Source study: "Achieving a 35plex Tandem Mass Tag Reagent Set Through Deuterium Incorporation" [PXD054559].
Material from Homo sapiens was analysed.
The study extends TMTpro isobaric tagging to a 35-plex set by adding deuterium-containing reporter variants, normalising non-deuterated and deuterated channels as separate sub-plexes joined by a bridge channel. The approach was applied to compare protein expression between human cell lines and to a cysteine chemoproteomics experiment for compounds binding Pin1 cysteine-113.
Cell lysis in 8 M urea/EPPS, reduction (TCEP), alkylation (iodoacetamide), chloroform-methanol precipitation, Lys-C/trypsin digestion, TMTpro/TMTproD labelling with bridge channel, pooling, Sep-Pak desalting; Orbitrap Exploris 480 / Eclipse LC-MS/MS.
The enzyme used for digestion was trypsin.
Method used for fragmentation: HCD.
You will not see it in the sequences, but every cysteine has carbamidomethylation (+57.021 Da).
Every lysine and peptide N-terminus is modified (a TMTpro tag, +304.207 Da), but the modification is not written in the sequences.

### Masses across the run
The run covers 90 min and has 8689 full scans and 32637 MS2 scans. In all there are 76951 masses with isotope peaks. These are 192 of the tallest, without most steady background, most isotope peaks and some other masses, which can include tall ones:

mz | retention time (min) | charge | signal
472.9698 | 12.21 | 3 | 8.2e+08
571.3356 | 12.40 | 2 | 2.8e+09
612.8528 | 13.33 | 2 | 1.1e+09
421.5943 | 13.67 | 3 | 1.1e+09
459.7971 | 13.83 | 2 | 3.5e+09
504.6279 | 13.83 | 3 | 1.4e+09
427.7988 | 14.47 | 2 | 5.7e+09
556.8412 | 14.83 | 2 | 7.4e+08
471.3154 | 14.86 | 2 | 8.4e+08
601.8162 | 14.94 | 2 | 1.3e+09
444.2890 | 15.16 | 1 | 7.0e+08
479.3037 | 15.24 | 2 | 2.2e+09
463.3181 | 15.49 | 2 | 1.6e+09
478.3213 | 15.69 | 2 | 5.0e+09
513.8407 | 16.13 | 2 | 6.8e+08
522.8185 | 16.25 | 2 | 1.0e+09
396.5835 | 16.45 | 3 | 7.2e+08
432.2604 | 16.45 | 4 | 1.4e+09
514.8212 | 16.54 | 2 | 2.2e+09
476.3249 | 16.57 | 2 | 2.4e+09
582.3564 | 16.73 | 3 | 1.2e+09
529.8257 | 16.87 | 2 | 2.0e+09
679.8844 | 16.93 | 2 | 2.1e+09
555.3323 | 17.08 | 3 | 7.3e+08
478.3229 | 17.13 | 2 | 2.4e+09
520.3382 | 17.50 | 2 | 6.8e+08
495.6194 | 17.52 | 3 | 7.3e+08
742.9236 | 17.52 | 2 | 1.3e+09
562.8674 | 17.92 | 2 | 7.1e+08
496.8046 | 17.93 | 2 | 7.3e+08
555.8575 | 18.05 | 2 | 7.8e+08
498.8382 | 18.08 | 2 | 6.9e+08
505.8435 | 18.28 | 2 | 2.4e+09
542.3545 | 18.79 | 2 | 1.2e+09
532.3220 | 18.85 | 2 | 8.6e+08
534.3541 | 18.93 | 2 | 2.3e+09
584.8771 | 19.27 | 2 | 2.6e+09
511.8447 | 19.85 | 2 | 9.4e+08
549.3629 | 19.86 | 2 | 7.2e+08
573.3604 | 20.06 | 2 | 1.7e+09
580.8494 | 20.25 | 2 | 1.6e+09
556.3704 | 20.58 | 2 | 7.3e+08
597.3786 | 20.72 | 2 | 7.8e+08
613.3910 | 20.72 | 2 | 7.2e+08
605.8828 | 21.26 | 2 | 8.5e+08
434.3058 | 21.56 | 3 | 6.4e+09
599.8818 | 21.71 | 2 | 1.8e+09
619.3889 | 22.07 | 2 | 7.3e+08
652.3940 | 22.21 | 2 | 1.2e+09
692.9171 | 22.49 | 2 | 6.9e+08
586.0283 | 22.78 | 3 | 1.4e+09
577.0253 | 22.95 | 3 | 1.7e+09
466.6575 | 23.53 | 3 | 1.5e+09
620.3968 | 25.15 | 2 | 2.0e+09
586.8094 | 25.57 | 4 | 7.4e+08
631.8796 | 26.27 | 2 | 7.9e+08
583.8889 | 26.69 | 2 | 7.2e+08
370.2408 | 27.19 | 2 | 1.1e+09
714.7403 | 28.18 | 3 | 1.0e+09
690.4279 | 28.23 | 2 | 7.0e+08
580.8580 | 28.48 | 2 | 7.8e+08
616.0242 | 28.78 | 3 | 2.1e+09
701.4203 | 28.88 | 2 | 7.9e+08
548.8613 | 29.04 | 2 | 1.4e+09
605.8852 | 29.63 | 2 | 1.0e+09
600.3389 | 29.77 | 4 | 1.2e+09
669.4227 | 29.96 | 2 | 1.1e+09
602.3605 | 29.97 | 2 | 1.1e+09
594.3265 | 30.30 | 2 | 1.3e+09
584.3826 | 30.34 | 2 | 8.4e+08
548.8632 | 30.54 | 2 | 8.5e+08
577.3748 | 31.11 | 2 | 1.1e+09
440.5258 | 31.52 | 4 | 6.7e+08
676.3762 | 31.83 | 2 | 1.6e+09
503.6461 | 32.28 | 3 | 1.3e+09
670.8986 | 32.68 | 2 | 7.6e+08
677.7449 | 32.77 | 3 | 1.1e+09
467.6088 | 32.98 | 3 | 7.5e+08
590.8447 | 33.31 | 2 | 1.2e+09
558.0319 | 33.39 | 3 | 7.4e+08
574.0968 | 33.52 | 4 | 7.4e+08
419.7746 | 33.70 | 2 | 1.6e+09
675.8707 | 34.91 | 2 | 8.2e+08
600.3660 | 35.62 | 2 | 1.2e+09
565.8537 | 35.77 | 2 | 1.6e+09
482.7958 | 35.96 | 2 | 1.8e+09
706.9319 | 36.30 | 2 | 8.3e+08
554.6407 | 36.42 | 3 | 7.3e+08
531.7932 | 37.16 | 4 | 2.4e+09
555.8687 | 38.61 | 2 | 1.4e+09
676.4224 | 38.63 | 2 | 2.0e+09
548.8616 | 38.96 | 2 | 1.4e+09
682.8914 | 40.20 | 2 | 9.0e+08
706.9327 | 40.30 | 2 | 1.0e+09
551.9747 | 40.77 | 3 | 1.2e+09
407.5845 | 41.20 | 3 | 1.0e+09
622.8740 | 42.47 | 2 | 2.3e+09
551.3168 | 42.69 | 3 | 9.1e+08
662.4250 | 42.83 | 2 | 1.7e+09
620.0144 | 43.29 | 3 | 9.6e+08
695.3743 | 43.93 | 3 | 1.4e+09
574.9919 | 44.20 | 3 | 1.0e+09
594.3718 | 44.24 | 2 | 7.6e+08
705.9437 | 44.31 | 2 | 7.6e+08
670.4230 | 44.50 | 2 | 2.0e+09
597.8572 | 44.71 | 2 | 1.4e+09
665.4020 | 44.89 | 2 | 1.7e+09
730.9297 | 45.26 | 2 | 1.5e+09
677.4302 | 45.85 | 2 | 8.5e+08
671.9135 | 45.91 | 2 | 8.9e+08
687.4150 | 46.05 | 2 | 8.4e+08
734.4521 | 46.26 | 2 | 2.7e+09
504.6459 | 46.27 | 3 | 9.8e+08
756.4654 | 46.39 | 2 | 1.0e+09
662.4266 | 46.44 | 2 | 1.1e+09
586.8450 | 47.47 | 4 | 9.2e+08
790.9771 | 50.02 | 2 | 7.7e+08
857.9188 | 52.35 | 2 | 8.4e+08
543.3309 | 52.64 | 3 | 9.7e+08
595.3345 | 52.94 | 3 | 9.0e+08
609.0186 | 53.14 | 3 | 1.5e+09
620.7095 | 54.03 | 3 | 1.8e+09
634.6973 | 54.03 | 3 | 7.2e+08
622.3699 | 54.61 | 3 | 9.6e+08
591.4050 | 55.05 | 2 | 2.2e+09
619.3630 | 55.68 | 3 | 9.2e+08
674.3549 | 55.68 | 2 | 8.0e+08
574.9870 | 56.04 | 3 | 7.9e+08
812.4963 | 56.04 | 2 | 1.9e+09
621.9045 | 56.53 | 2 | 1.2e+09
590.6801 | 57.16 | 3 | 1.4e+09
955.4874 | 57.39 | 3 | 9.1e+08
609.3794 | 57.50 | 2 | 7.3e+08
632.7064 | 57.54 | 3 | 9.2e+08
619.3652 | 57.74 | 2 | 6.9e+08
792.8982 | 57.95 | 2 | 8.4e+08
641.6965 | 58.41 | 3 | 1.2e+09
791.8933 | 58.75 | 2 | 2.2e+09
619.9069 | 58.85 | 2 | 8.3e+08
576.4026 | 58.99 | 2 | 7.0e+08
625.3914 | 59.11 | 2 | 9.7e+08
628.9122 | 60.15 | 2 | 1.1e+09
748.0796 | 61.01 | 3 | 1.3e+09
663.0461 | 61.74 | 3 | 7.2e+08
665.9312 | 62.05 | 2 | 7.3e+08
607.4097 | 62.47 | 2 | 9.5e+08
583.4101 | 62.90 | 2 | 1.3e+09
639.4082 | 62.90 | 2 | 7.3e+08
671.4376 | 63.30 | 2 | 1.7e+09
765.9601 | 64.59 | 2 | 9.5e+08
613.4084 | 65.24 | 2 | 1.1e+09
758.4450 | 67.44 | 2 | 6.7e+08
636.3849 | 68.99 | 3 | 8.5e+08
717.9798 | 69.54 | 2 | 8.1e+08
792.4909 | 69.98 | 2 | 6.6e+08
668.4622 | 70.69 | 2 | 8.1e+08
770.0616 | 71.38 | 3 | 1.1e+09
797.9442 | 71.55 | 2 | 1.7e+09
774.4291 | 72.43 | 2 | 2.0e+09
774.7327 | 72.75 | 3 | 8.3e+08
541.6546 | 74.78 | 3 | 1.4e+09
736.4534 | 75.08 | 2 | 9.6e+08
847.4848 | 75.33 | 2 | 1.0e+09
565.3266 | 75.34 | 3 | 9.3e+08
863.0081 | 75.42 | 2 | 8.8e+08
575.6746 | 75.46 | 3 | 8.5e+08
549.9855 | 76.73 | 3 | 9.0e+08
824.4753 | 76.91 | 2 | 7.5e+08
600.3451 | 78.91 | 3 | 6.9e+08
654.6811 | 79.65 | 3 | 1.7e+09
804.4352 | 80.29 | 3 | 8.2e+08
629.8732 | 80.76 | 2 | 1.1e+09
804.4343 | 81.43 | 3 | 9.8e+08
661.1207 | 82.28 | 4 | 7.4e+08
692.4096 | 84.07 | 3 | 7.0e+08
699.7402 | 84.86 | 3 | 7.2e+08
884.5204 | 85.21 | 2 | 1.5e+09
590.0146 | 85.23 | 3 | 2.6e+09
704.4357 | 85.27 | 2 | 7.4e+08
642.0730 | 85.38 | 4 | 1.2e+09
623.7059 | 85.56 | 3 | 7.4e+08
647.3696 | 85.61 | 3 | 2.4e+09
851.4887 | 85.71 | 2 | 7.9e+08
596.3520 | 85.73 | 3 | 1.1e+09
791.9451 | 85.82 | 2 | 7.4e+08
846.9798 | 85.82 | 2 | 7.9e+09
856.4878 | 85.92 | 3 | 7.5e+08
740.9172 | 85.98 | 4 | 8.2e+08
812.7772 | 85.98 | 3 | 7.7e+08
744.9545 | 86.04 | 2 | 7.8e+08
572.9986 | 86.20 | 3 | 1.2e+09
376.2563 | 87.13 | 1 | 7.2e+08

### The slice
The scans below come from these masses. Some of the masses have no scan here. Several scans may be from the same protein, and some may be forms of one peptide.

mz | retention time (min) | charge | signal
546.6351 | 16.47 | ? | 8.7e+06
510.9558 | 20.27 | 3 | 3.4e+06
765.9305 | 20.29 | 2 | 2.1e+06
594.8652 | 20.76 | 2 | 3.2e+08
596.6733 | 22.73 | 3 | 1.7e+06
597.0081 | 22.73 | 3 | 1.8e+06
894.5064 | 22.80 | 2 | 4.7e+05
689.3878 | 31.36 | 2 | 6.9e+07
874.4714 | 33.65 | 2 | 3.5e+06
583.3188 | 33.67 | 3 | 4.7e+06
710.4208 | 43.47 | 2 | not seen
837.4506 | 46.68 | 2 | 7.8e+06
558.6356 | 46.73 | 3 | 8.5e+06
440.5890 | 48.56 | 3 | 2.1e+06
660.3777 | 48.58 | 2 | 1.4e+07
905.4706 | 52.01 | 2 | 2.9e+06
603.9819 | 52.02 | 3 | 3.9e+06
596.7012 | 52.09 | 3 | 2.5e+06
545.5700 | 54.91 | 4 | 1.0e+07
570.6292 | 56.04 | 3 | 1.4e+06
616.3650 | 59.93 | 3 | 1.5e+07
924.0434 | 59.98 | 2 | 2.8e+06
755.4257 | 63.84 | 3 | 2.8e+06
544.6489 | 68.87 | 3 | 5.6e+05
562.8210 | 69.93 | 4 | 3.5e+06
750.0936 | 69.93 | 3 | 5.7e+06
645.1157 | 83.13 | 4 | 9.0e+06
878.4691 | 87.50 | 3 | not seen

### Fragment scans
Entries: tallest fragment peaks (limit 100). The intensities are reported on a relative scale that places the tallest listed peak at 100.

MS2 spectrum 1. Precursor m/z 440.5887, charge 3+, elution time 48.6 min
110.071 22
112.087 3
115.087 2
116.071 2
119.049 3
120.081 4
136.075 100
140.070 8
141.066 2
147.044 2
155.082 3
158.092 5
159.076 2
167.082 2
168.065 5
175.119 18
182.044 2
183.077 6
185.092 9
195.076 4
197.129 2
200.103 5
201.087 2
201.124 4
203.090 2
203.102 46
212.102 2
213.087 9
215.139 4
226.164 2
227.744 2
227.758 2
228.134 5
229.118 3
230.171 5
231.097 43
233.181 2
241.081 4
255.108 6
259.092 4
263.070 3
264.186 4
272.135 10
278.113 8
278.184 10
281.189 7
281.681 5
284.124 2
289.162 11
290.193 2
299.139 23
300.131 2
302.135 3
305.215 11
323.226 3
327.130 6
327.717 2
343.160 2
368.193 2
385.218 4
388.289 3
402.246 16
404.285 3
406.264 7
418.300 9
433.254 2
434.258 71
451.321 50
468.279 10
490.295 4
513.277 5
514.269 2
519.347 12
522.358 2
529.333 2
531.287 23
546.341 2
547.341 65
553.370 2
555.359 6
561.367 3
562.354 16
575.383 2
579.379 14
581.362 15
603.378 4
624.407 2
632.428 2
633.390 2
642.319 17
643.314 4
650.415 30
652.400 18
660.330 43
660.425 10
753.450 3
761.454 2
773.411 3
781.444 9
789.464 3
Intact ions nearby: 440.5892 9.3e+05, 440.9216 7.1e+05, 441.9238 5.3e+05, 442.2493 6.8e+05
Candidates, best first:
1. ELIEELNR	99%
Peaks accounted for:
175.12 → y1
289.16 → y2
402.25 → y3
531.29 → y4
660.33 → y5
773.41 → y6
434.26 → b1
547.34 → b2
660.43 → b3
789.46 → b4
158.09 → y1-NH3
272.14 → y2-NH3
385.22 → y3-NH3
513.28 → y4-H2O
642.32 → y5-H2O
529.33 → b2-H2O
406.26 → a1
519.35 → a2
632.43 → a3
112.09 → imm. R-NH3
305.22 → tag ion

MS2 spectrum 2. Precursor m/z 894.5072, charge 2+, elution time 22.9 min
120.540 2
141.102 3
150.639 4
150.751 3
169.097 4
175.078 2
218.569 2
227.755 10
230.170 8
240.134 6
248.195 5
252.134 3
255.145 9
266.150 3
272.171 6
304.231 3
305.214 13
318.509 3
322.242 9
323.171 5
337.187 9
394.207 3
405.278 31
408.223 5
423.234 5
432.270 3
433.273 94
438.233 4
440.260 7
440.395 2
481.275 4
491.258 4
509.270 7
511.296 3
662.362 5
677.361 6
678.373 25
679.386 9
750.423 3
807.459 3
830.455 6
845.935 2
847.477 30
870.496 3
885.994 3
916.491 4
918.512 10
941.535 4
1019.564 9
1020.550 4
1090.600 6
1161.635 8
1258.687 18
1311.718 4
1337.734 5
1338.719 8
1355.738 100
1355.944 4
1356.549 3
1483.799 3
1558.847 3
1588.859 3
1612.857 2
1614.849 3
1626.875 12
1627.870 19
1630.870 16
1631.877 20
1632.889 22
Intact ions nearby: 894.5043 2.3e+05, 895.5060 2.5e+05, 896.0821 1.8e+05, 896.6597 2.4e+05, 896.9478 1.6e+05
Candidates, best first:
1. QPPAATAPAPAAPAPR	99%
Peaks accounted for:
272.17 → y2
440.26 → y4
511.30 → y5
679.39 → y7
750.42 → y8
847.48 → y9
918.51 → y10
1019.56 → y11
1090.60 → y12
1161.64 → y13
1258.69 → y14
1355.74 → y15
678.37 → y15++
433.27 → b1
870.50 → b6
941.54 → b7
255.15 → y2-NH3
423.23 → y4-NH3
662.36 → y7-NH3
830.46 → y9-NH3
1337.73 → y15-H2O
1338.72 → y15-NH3
405.28 → a1
885.99 → precursor-NH3++
141.10 → internal PA-CO
169.10 → internal PA
240.13 → internal PAA
266.15 → internal PPA
337.19 → internal PPAA
408.22 → internal PAPAA
438.23 → internal PPAAT
509.27 → internal PPAATA
305.21 → tag ion

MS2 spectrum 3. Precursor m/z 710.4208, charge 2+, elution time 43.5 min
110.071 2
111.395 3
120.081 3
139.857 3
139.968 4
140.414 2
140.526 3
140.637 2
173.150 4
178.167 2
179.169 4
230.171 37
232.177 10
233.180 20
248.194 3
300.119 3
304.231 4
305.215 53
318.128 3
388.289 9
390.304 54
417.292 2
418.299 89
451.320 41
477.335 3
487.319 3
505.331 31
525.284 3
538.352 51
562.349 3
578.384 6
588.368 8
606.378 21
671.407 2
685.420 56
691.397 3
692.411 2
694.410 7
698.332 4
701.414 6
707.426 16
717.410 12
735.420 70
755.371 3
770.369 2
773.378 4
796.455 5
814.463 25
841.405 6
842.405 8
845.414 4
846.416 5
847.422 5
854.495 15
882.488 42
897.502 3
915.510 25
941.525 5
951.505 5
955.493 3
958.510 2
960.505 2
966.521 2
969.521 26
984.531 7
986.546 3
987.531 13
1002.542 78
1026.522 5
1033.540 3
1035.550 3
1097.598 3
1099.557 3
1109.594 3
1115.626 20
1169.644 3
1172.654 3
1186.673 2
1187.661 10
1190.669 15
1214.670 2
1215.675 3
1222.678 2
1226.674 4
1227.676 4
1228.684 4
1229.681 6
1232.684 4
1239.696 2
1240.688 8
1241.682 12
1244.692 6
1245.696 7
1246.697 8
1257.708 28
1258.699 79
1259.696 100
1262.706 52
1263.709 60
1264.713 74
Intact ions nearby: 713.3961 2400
Candidates, best first:
1. ISTEFSK	99%
Peaks accounted for:
451.32 → y1
538.35 → y2
685.42 → y3
814.46 → y4
915.51 → y5
1002.54 → y6
418.30 → b1
505.33 → b2
606.38 → b3
735.42 → b4
882.49 → b5
969.52 → b6
796.46 → y4-H2O
897.50 → y5-H2O
984.53 → y6-H2O
487.32 → b2-H2O
588.37 → b3-H2O
717.41 → b4-H2O
951.51 → b6-H2O
390.30 → a1
477.34 → a2
578.38 → a3
707.43 → a4
854.50 → a5
941.53 → a6
701.41 → precursor-H2O++
300.12 → internal STE-H2O
318.13 → internal STE
120.08 → imm. F
305.22 → tag ion

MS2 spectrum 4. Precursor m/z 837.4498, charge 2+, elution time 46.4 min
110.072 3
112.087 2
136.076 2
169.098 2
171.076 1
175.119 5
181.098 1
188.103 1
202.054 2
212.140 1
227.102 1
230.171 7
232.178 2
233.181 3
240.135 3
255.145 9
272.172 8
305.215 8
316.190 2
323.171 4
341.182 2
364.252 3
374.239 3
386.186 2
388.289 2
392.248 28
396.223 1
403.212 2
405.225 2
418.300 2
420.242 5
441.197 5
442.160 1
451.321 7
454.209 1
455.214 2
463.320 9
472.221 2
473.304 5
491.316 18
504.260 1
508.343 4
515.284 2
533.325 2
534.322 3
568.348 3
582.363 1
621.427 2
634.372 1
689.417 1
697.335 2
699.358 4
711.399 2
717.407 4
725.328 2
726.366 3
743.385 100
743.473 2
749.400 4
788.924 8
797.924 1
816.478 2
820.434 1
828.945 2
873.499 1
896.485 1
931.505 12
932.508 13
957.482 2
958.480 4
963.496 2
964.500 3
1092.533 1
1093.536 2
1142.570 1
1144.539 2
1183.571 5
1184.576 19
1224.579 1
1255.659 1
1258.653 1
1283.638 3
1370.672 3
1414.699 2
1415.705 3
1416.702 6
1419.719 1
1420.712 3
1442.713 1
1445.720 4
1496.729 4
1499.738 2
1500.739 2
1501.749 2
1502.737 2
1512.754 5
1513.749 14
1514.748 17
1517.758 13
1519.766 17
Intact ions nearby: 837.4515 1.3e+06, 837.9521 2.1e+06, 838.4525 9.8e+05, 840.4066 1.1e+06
Candidates, best first:
1. SVPEVDPAATMPR	95%
Peaks accounted for:
175.12 → y1
272.17 → y2
403.21 → y3
504.26 → y4
743.39 → y7
957.48 → y9
1183.57 → y11
392.25 → b1
491.32 → b2
717.41 → b4
816.48 → b5
931.51 → b6
255.15 → y2-NH3
386.19 → y3-NH3
726.37 → y7-NH3
473.30 → b2-H2O
364.25 → a1
463.32 → a2
689.42 → a4
169.10 → internal PA
227.10 → internal PE
240.14 → internal PAA
341.18 → internal PAAT
441.20 → internal PEVD
472.22 → internal PAATM
112.09 → imm. R-NH3
305.22 → tag ion
932.51 → b6 isotope

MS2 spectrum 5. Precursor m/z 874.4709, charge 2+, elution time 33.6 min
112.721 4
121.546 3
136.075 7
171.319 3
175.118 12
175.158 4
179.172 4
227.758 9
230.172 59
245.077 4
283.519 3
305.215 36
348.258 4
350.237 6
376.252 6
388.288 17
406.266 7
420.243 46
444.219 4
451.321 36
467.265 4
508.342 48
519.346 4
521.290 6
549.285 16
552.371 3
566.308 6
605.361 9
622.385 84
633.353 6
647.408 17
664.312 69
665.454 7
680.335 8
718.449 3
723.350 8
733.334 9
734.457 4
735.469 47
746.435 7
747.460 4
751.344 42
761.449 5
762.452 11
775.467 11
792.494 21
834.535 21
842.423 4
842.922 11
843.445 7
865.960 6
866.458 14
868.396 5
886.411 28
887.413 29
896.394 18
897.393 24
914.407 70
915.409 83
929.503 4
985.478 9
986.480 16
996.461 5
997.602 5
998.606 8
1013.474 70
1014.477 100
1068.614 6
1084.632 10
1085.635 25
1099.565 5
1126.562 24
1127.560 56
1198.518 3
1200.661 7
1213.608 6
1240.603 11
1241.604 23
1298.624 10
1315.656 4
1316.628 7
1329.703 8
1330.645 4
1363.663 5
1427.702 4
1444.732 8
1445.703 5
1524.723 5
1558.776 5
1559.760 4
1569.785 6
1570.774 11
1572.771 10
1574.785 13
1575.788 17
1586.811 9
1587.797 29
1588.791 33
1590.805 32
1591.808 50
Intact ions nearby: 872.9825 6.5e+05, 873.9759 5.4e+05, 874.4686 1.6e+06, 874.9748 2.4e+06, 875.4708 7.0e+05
Candidates, best first:
1. DEDSYVINGK	99%
Peaks accounted for:
451.32 → y1
508.34 → y2
622.39 → y3
735.47 → y4
834.54 → y5
997.60 → y6
1084.63 → y7
420.24 → b1
549.29 → b2
664.31 → b3
751.34 → b4
914.41 → b5
1013.47 → b6
1126.56 → b7
1240.60 → b8
605.36 → y3-NH3
718.45 → y4-NH3
733.33 → b4-H2O
896.39 → b5-H2O
521.29 → a2
723.35 → a4
886.41 → a5
985.48 → a6
865.96 → precursor-NH3++
136.08 → imm. Y
305.22 → tag ion
887.41 → a5 isotope

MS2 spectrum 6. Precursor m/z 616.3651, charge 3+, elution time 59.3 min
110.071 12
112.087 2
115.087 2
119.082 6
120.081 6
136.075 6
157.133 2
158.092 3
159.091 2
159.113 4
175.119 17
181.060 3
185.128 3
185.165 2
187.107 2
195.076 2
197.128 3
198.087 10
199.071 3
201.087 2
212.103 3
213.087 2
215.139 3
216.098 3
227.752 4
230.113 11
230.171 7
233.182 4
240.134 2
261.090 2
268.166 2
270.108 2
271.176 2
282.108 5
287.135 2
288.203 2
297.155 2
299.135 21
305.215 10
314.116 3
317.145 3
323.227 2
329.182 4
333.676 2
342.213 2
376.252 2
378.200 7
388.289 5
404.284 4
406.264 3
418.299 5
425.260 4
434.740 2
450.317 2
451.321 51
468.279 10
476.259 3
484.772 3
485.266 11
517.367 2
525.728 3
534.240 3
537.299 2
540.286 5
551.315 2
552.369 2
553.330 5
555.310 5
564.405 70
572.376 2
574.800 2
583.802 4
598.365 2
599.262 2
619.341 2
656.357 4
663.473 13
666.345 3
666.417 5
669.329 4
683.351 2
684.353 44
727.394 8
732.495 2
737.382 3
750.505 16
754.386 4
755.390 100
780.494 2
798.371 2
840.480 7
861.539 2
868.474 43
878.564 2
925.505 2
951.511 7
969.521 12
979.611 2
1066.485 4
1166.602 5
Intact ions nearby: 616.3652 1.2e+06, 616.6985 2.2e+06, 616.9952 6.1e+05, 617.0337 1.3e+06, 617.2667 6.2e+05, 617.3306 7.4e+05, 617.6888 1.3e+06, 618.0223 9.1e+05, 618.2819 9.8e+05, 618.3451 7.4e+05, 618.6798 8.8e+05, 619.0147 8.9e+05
Candidates, best first:
1. YSEAITQSVLK	99%
Peaks accounted for:
451.32 → y1
564.41 → y2
663.47 → y3
750.51 → y4
878.56 → y5
979.61 → y6
468.28 → b1
555.31 → b2
684.35 → b3
755.39 → b4
868.47 → b5
969.52 → b6
732.50 → y4-H2O
861.54 → y5-NH3
537.30 → b2-H2O
666.35 → b3-H2O
737.38 → b4-H2O
951.51 → b6-H2O
1166.60 → b8-H2O
656.36 → a3
727.39 → a4
840.48 → a5
157.13 → internal AI-CO
159.11 → internal SV-CO
185.13 → internal AI
187.11 → internal SV
197.13 → internal IT-H2O
198.09 → internal QS-H2O
201.09 → internal EA
212.10 → internal TQ-H2O
215.14 → internal IT
216.10 → internal QS
230.11 → internal TQ
299.14 → internal TQS-H2O
317.15 → internal TQS
136.08 → imm. Y
305.22 → tag ion

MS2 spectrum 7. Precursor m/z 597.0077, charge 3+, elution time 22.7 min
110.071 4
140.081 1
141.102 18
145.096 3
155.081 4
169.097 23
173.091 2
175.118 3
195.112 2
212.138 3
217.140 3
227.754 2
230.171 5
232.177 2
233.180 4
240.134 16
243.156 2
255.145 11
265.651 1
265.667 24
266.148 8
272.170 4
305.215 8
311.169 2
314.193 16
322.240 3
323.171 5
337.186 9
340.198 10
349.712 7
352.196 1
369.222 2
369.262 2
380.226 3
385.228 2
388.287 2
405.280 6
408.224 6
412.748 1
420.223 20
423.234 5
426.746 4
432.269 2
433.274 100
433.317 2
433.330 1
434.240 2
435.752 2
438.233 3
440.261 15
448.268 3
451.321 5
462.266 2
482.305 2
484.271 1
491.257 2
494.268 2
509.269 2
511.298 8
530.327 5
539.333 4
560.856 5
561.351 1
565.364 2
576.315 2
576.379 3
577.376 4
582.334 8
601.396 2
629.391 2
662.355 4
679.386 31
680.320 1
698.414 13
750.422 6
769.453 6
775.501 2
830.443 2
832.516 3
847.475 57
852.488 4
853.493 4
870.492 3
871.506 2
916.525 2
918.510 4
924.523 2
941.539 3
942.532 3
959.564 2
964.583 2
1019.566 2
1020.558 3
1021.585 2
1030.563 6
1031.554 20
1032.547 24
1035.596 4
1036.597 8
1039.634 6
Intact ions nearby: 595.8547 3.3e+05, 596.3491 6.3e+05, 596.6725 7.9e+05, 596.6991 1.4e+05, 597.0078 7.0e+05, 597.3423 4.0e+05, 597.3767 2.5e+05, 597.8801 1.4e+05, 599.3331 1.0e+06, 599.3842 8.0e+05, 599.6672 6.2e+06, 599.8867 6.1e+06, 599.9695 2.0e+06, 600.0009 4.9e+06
Candidates, best first:
1. QPPAATAPAPAAPAPR at M+1	99%
Peaks accounted for:
175.12 → y1
272.17 → y2
440.26 → y4
511.30 → y5
582.33 → y6
679.39 → y7
340.20 → y7++
750.42 → y8
847.48 → y9
918.51 → y10
1019.57 → y11
433.27 → b1
530.33 → b2
698.41 → b4
769.45 → b5
870.49 → b6
941.54 → b7
255.15 → y2-NH3
423.23 → y4-NH3
494.27 → y5-NH3
662.36 → y7-NH3
830.44 → y9-NH3
852.49 → b6-H2O
924.52 → b7-NH3
405.28 → a1
141.10 → internal PA-CO
145.10 → internal AT-CO
155.08 → internal AT-H2O
169.10 → internal PA
173.09 → internal AT
195.11 → internal PP
240.13 → internal PAA
266.15 → internal PPA
311.17 → internal APAA
337.19 → internal PPAA
408.22 → internal PAPAA
438.23 → internal PPAAT
509.27 → internal PPAATA
305.22 → tag ion
853.49 → b6-H2O isotope

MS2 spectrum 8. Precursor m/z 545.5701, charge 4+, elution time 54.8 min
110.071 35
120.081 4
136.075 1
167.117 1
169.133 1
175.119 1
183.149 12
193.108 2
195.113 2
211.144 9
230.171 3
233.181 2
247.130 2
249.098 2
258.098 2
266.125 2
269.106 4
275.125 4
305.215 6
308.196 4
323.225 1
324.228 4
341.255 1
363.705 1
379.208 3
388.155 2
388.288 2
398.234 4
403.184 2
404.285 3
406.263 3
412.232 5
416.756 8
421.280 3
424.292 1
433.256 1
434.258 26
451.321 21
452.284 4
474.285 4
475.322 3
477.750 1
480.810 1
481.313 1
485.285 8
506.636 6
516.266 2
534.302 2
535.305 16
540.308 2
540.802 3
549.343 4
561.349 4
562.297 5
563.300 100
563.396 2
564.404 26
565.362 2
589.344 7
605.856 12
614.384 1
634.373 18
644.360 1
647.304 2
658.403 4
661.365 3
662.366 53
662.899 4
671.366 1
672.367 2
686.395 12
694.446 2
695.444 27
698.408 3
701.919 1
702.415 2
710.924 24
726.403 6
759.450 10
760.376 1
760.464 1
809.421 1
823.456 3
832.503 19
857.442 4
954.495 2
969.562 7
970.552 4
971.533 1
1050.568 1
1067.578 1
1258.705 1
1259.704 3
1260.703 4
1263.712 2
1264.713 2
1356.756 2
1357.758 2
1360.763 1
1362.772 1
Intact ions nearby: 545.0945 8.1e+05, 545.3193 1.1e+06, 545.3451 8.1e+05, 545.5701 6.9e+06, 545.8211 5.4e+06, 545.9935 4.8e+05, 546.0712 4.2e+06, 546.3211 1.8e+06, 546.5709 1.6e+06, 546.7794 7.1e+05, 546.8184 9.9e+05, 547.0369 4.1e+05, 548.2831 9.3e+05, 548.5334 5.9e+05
Candidates, best first:
1. EEVPPILQHHMLK	99%
Peaks accounted for:
451.32 → y1
564.40 → y2
695.44 → y3
832.50 → y4
416.76 → y4++
485.29 → y5++
605.86 → y7++
710.92 → y9++
474.29 → y9+++
759.45 → y10++
506.64 → y10+++
434.26 → b1
563.30 → b2
662.37 → b3
969.56 → b6
540.80 → y6-NH3++
702.42 → y9-NH3++
644.36 → b3-H2O
406.26 → a1
535.31 → a2
634.37 → a3
167.12 → internal PP-CO
183.15 → internal PI-CO
195.11 → internal PP
211.14 → internal PI
247.13 → internal HH-CO
266.13 → internal QH
269.11 → internal HM
275.13 → internal HH
308.20 → internal PPI
324.23 → internal PIL
379.21 → internal LQH
403.18 → internal QHH
421.28 → internal PPIL
452.28 → internal PILQ
516.27 → internal LQHH
549.34 → internal PPILQ
589.34 → internal PILQH
686.40 → internal PPILQH
726.40 → internal PILQHH
110.07 → imm. H
305.22 → tag ion

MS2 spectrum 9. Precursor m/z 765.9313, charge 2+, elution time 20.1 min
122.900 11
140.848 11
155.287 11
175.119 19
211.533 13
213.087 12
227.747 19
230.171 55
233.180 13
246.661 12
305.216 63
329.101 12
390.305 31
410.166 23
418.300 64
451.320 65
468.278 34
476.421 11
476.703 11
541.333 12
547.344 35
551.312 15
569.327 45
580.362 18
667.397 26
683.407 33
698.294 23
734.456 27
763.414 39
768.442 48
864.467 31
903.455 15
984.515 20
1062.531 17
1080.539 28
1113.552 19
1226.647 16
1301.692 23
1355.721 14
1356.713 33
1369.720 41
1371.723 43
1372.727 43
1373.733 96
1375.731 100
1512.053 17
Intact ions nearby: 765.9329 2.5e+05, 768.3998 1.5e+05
Candidates, best first:
1. IESETSEK	99%
Peaks accounted for:
451.32 → y1
580.36 → y2
667.40 → y3
768.44 → y4
984.52 → y6
1113.55 → y7
418.30 → b1
547.34 → b2
763.41 → b4
864.47 → b5
1080.54 → b7
1062.53 → b7-H2O
390.31 → a1
305.22 → tag ion

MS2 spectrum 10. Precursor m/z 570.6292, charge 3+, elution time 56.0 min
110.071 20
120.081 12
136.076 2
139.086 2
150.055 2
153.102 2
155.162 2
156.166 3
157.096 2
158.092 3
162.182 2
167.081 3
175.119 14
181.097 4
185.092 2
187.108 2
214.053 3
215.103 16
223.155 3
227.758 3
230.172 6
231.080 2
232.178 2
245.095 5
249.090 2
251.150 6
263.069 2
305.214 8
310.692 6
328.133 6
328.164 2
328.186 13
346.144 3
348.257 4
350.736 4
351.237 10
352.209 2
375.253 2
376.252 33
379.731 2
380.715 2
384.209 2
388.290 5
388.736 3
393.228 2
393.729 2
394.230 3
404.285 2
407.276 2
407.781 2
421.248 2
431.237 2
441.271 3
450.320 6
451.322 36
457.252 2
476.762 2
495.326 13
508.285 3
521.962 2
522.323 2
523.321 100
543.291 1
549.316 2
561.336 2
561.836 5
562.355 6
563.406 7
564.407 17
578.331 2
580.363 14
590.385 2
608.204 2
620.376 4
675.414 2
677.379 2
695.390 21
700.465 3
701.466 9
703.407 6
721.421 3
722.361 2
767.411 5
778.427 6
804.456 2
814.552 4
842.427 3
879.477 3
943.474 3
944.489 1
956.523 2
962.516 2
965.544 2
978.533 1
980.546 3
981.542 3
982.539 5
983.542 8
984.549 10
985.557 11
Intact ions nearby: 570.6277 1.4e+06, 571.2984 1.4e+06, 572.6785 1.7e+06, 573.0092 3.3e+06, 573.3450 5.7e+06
Candidates, best first:
1. AFPM(ox)TM(ox)DEK	99%
Peaks accounted for:
451.32 → y1
580.36 → y2
695.39 → y3
842.43 → y4
943.47 → y5
376.25 → b1
523.32 → b2
620.38 → b3
767.41 → b4
562.36 → y2-H2O
677.38 → y3-H2O
778.43 → y4-CH4SO
879.48 → y5-CH4SO
703.41 → b4-CH4SO
804.46 → b5-CH4SO
348.26 → a1
495.33 → a2
231.08 → internal M(ox)T-H2O
245.10 → internal PM(ox)
249.09 → internal M(ox)T
263.07 → internal M(ox)D
328.13 → internal PM(ox)T-H2O
346.14 → internal PM(ox)T
608.20 → internal PM(ox)TM(ox)D
120.08 → imm. F
305.21 → tag ion

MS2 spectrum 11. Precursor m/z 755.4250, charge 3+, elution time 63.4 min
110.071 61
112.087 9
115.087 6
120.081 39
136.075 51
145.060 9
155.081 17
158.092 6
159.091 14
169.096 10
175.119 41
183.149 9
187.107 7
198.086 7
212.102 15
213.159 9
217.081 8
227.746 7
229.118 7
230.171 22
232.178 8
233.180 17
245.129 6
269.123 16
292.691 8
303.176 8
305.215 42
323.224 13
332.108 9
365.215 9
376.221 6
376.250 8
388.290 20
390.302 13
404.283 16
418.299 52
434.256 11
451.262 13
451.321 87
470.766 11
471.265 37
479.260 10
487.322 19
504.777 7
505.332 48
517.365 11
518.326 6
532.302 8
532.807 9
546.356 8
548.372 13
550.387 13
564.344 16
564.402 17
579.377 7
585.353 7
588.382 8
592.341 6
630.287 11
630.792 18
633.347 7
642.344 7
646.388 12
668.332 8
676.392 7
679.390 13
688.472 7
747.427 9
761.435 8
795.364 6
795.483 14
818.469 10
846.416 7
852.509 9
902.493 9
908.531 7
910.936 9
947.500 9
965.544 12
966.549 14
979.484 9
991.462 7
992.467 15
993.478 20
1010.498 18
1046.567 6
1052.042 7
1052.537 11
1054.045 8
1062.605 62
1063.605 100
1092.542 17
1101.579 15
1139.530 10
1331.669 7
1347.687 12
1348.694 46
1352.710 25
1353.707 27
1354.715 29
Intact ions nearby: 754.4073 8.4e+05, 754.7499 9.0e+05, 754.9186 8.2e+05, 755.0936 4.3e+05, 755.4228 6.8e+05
Candidates, best first:
1. LSPPGGSGSGVPGGGPLLPAAGR at M+2	90%
Peaks accounted for:
175.12 → y1
303.18 → y3
471.27 → y5
908.53 → y10
965.54 → y11
1062.61 → y12
418.30 → b1
505.33 → b2
1101.58 → b10
1354.72 → b13
158.09 → y1-NH3
487.32 → b2-H2O
390.30 → a1
212.10 → internal PGG
269.12 → internal PGGG
479.26 → internal PGGGPL
112.09 → imm. R-NH3
305.22 → tag ion
966.55 → y11 isotope
1063.61 → y12 isotope

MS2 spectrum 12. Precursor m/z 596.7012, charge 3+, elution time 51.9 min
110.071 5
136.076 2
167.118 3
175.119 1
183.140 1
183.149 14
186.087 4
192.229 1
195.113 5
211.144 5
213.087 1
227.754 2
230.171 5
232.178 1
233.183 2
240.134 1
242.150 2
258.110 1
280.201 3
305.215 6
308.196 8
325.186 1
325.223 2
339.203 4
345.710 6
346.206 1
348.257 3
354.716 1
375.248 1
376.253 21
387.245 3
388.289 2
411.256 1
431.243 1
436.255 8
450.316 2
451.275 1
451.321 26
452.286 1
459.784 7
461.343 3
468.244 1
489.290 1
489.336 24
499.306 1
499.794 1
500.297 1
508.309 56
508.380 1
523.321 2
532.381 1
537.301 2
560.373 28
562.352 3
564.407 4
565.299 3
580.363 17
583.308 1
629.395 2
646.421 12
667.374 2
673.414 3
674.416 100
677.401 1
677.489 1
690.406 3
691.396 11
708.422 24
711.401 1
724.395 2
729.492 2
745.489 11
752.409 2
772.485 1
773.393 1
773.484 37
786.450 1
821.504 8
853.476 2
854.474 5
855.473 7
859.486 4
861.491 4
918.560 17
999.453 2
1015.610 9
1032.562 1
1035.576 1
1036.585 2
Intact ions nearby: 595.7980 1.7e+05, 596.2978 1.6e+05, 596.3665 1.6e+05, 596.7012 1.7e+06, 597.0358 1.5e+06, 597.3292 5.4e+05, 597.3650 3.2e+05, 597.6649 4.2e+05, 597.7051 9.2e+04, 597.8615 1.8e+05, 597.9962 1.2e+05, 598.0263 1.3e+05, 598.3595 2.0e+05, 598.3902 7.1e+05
Candidates, best first:
1. AIANVPPIQEK	99%
Peaks accounted for:
451.32 → y1
580.36 → y2
708.42 → y3
354.72 → y3++
821.50 → y4
411.26 → y4++
918.56 → y5
459.78 → y5++
1015.61 → y6
508.31 → y6++
376.25 → b1
489.34 → b2
560.37 → b3
674.42 → b4
773.48 → b5
562.35 → y2-H2O
690.41 → y3-H2O
691.40 → y3-NH3
345.71 → y3-H2O++
499.31 → y6-H2O++
499.79 → y6-NH3++
348.26 → a1
461.34 → a2
532.38 → a3
646.42 → a4
745.49 → a5
167.12 → internal PP-CO
183.15 → internal PI-CO
186.09 → internal AN
195.11 → internal PP
211.14 → internal PI
242.15 → internal IQ
258.11 → internal QE
308.20 → internal PPI
339.20 → internal PIQ
436.26 → internal PPIQ
468.24 → internal PIQE
565.30 → internal PPIQE
305.22 → tag ion
500.30 → y6-NH3++ isotope

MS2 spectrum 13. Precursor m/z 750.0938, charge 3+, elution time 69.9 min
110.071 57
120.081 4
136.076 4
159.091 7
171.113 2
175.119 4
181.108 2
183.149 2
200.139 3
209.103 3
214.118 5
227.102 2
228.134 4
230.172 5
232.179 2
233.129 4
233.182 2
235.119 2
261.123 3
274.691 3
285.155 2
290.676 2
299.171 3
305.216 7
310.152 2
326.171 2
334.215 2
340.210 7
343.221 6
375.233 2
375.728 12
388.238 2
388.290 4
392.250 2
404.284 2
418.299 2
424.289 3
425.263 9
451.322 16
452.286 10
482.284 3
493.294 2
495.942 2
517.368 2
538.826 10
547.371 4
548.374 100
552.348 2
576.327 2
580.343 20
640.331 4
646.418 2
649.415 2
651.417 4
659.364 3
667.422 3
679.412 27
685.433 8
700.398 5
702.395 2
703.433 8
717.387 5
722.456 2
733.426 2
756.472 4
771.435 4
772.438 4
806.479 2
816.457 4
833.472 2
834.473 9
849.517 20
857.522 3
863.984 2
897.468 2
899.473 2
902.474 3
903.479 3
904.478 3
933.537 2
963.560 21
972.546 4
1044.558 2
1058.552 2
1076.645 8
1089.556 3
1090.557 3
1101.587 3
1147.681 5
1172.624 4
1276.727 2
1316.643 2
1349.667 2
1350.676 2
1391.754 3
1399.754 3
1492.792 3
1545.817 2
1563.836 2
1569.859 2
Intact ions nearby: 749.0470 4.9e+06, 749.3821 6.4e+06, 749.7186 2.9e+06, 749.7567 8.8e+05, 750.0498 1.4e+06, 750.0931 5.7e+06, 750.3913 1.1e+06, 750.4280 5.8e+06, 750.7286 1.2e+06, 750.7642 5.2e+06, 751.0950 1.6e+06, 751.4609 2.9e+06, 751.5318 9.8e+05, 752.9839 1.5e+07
Candidates, best first:
1. FQVAVNLAEDTAHPK	99%
Peaks accounted for:
451.32 → y1
548.37 → y2
274.69 → y2++
685.43 → y3
343.22 → y3++
756.47 → y4
857.52 → y5
972.55 → y6
1101.59 → y7
1172.62 → y8
1399.75 → y10
1569.86 → y12
452.29 → b1
580.34 → b2
679.41 → b3
849.52 → b5
963.56 → b6
1076.65 → b7
1147.68 → b8
1276.73 → b9
1391.75 → b10
1492.79 → b11
1563.84 → b12
899.47 → b14++
667.42 → y3-H2O
733.43 → b4-NH3
1545.82 → b12-H2O
424.29 → a1
552.35 → a2
651.42 → a3
171.11 → internal VA
181.11 → internal AH-CO
200.14 → internal QV-CO
209.10 → internal AH
214.12 → internal VN
228.13 → internal QV
235.12 → internal HP
285.16 → internal AVN
299.17 → internal QVA
310.15 → internal TAH
110.07 → imm. H
120.08 → imm. F
305.22 → tag ion
Likely co-fragmented peptide: STM(ox)VGTPYWMAPEVVTR [z=3] - y1 175.12, y3 375.23, b2 493.29, b3 640.33, y6 700.40, y7 771.44, b6 897.47, y8 902.47

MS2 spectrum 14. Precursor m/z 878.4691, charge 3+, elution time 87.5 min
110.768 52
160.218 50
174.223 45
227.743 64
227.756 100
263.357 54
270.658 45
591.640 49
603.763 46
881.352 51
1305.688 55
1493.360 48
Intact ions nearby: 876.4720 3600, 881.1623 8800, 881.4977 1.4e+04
Candidates, best first: none found

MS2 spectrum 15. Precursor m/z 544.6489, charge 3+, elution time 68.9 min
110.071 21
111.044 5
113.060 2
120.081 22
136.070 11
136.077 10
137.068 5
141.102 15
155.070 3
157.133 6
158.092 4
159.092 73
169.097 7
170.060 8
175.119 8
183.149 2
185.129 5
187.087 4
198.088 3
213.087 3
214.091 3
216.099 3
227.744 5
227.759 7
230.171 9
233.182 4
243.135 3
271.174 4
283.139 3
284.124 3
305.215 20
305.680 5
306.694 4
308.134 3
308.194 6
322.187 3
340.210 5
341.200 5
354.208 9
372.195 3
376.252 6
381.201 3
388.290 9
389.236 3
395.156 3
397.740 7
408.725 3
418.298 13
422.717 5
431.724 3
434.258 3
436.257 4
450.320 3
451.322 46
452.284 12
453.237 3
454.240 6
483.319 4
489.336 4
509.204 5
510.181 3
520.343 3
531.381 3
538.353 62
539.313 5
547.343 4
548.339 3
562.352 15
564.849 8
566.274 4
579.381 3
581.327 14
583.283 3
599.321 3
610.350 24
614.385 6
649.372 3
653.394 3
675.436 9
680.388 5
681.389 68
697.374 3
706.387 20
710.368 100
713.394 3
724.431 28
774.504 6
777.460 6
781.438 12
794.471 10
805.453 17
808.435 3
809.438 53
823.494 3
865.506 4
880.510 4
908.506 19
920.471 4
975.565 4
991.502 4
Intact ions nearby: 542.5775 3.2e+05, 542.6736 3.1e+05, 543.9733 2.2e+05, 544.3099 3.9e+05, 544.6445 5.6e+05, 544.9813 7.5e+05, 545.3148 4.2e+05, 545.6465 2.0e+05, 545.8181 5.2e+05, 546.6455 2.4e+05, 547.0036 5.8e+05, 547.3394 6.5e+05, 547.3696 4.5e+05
Candidates, best first:
1. FEEVVWSK	99%
Peaks accounted for:
451.32 → y1
538.35 → y2
724.43 → y3
823.49 → y4
308.19 → y5+++
452.28 → b1
581.33 → b2
710.37 → b3
809.44 → b4
908.51 → b5
520.34 → y2-H2O
354.21 → y3-NH3++
781.44 → a4
880.51 → a5
120.08 → imm. F
159.09 → imm. W
305.22 → tag ion

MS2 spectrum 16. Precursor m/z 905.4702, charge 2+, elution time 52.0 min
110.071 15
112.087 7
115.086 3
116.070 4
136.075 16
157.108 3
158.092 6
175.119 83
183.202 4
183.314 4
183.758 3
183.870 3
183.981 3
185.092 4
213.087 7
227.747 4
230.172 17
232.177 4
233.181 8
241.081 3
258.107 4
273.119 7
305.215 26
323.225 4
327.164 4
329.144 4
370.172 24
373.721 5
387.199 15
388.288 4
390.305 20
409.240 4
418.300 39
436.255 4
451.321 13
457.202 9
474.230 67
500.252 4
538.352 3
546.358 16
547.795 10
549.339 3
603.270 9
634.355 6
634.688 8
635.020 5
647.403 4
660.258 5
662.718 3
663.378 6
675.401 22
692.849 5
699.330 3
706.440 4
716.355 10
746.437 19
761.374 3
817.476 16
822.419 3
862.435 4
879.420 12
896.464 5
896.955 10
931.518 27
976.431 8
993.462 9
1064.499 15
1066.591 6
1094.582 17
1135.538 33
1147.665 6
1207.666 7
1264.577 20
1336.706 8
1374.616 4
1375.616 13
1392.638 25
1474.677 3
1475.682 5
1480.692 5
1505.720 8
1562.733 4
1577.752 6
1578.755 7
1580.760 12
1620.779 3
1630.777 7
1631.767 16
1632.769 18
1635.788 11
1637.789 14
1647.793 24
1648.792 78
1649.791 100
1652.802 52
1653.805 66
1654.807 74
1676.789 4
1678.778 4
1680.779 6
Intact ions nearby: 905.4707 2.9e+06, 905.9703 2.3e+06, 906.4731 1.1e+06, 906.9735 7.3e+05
Candidates, best first:
1. LQEAANYIESPDR	99%
Peaks accounted for:
175.12 → y1
387.20 → y3
474.23 → y4
603.27 → y5
716.36 → y6
879.42 → y7
993.46 → y8
1064.50 → y9
1135.54 → y10
1264.58 → y11
1392.64 → y12
418.30 → b1
546.36 → b2
675.40 → b3
746.44 → b4
817.48 → b5
931.52 → b6
1094.58 → b7
1207.67 → b8
1336.71 → b9
157.11 → y1-H2O
158.09 → y1-NH3
273.12 → y2-NH3
370.17 → y3-NH3
457.20 → y4-NH3
699.33 → y6-NH3
976.43 → y8-NH3
1374.62 → y12-H2O
1375.62 → y12-NH3
390.31 → a1
647.40 → a3
1066.59 → a7
896.46 → precursor-H2O++
896.96 → precursor-NH3++
185.09 → internal SP
213.09 → internal PD
258.11 → internal QE
329.14 → internal QEA
112.09 → imm. R-NH3
136.08 → imm. Y
305.22 → tag ion

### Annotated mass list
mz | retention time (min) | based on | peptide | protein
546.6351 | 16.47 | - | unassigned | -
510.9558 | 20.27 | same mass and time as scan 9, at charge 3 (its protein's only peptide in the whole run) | IESETSEK | MLLT3 (rests on one peptide)
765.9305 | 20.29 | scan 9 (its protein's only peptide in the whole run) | IESETSEK | MLLT3 (rests on one peptide)
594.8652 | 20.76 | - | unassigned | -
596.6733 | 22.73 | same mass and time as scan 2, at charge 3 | QPPAATAPAPAAPAPR | MAML1
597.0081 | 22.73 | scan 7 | QPPAATAPAPAAPAPR at M+1 | MAML1
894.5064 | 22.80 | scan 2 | QPPAATAPAPAAPAPR | MAML1
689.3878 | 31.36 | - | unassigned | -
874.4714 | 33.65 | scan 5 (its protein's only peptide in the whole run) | DEDSYVINGK | ACAD11 (rests on one peptide)
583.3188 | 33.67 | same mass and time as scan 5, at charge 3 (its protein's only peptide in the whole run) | DEDSYVINGK | ACAD11 (rests on one peptide)
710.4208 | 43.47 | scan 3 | ISTEFSK | TRIM4
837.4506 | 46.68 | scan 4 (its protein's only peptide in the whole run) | SVPEVDPAATMPR | TOM1L2 (rests on one peptide)
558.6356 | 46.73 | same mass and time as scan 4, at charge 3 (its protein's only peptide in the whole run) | SVPEVDPAATMPR | TOM1L2 (rests on one peptide)
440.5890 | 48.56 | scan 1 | ELIEELNR | MAML1
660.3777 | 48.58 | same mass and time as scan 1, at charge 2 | ELIEELNR | MAML1
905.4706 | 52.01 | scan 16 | LQEAANYIESPDR | NAV1
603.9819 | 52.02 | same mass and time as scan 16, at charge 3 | LQEAANYIESPDR | NAV1
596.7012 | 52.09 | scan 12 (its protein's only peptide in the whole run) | AIANVPPIQEK | CRNKL1 (rests on one peptide)
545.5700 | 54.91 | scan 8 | EEVPPILQHHMLK | URB1
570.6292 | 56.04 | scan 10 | AFPM(ox)TM(ox)DEK | CUL3
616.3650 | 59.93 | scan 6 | YSEAITQSVLK | URB1
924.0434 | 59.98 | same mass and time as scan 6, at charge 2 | YSEAITQSVLK | URB1
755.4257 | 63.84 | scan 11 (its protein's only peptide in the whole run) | LSPPGGSGSGVPGGGPLLPAAGR at M+2 | NLGN2 (rests on one peptide)
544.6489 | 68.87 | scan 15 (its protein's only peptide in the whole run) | FEEVVWSK | NLGN2 (rests on one peptide)
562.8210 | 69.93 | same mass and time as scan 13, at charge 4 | FQVAVNLAEDTAHPK | TRIM4
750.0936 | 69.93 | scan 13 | FQVAVNLAEDTAHPK | TRIM4
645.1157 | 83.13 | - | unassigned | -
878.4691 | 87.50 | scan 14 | unassigned | -

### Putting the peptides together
- Scans 1, 2 and 7: 2 peptides of Mastermind-like protein 1 (MAML1, Q92585). These scans cover residues 76-91 and 253-260 of its 1016 residues.
- Scans 3 and 13: 2 peptides of E3 ubiquitin-protein ligase TRIM4 (TRIM4, Q9C037). These scans cover residues 199-205 and 305-319 of its 500 residues.
- Scans 6 and 8: 2 peptides of Nucleolar pre-ribosomal-associated protein 1 (URB1, O60287). These scans cover residues 595-607 and 1075-1085 of its 2271 residues.
- Scans 11 and 15: 2 peptides of Neuroligin-2 (NLGN2, Q8NFZ4). These scans cover residues 565-572 and 712-734 of its 835 residues.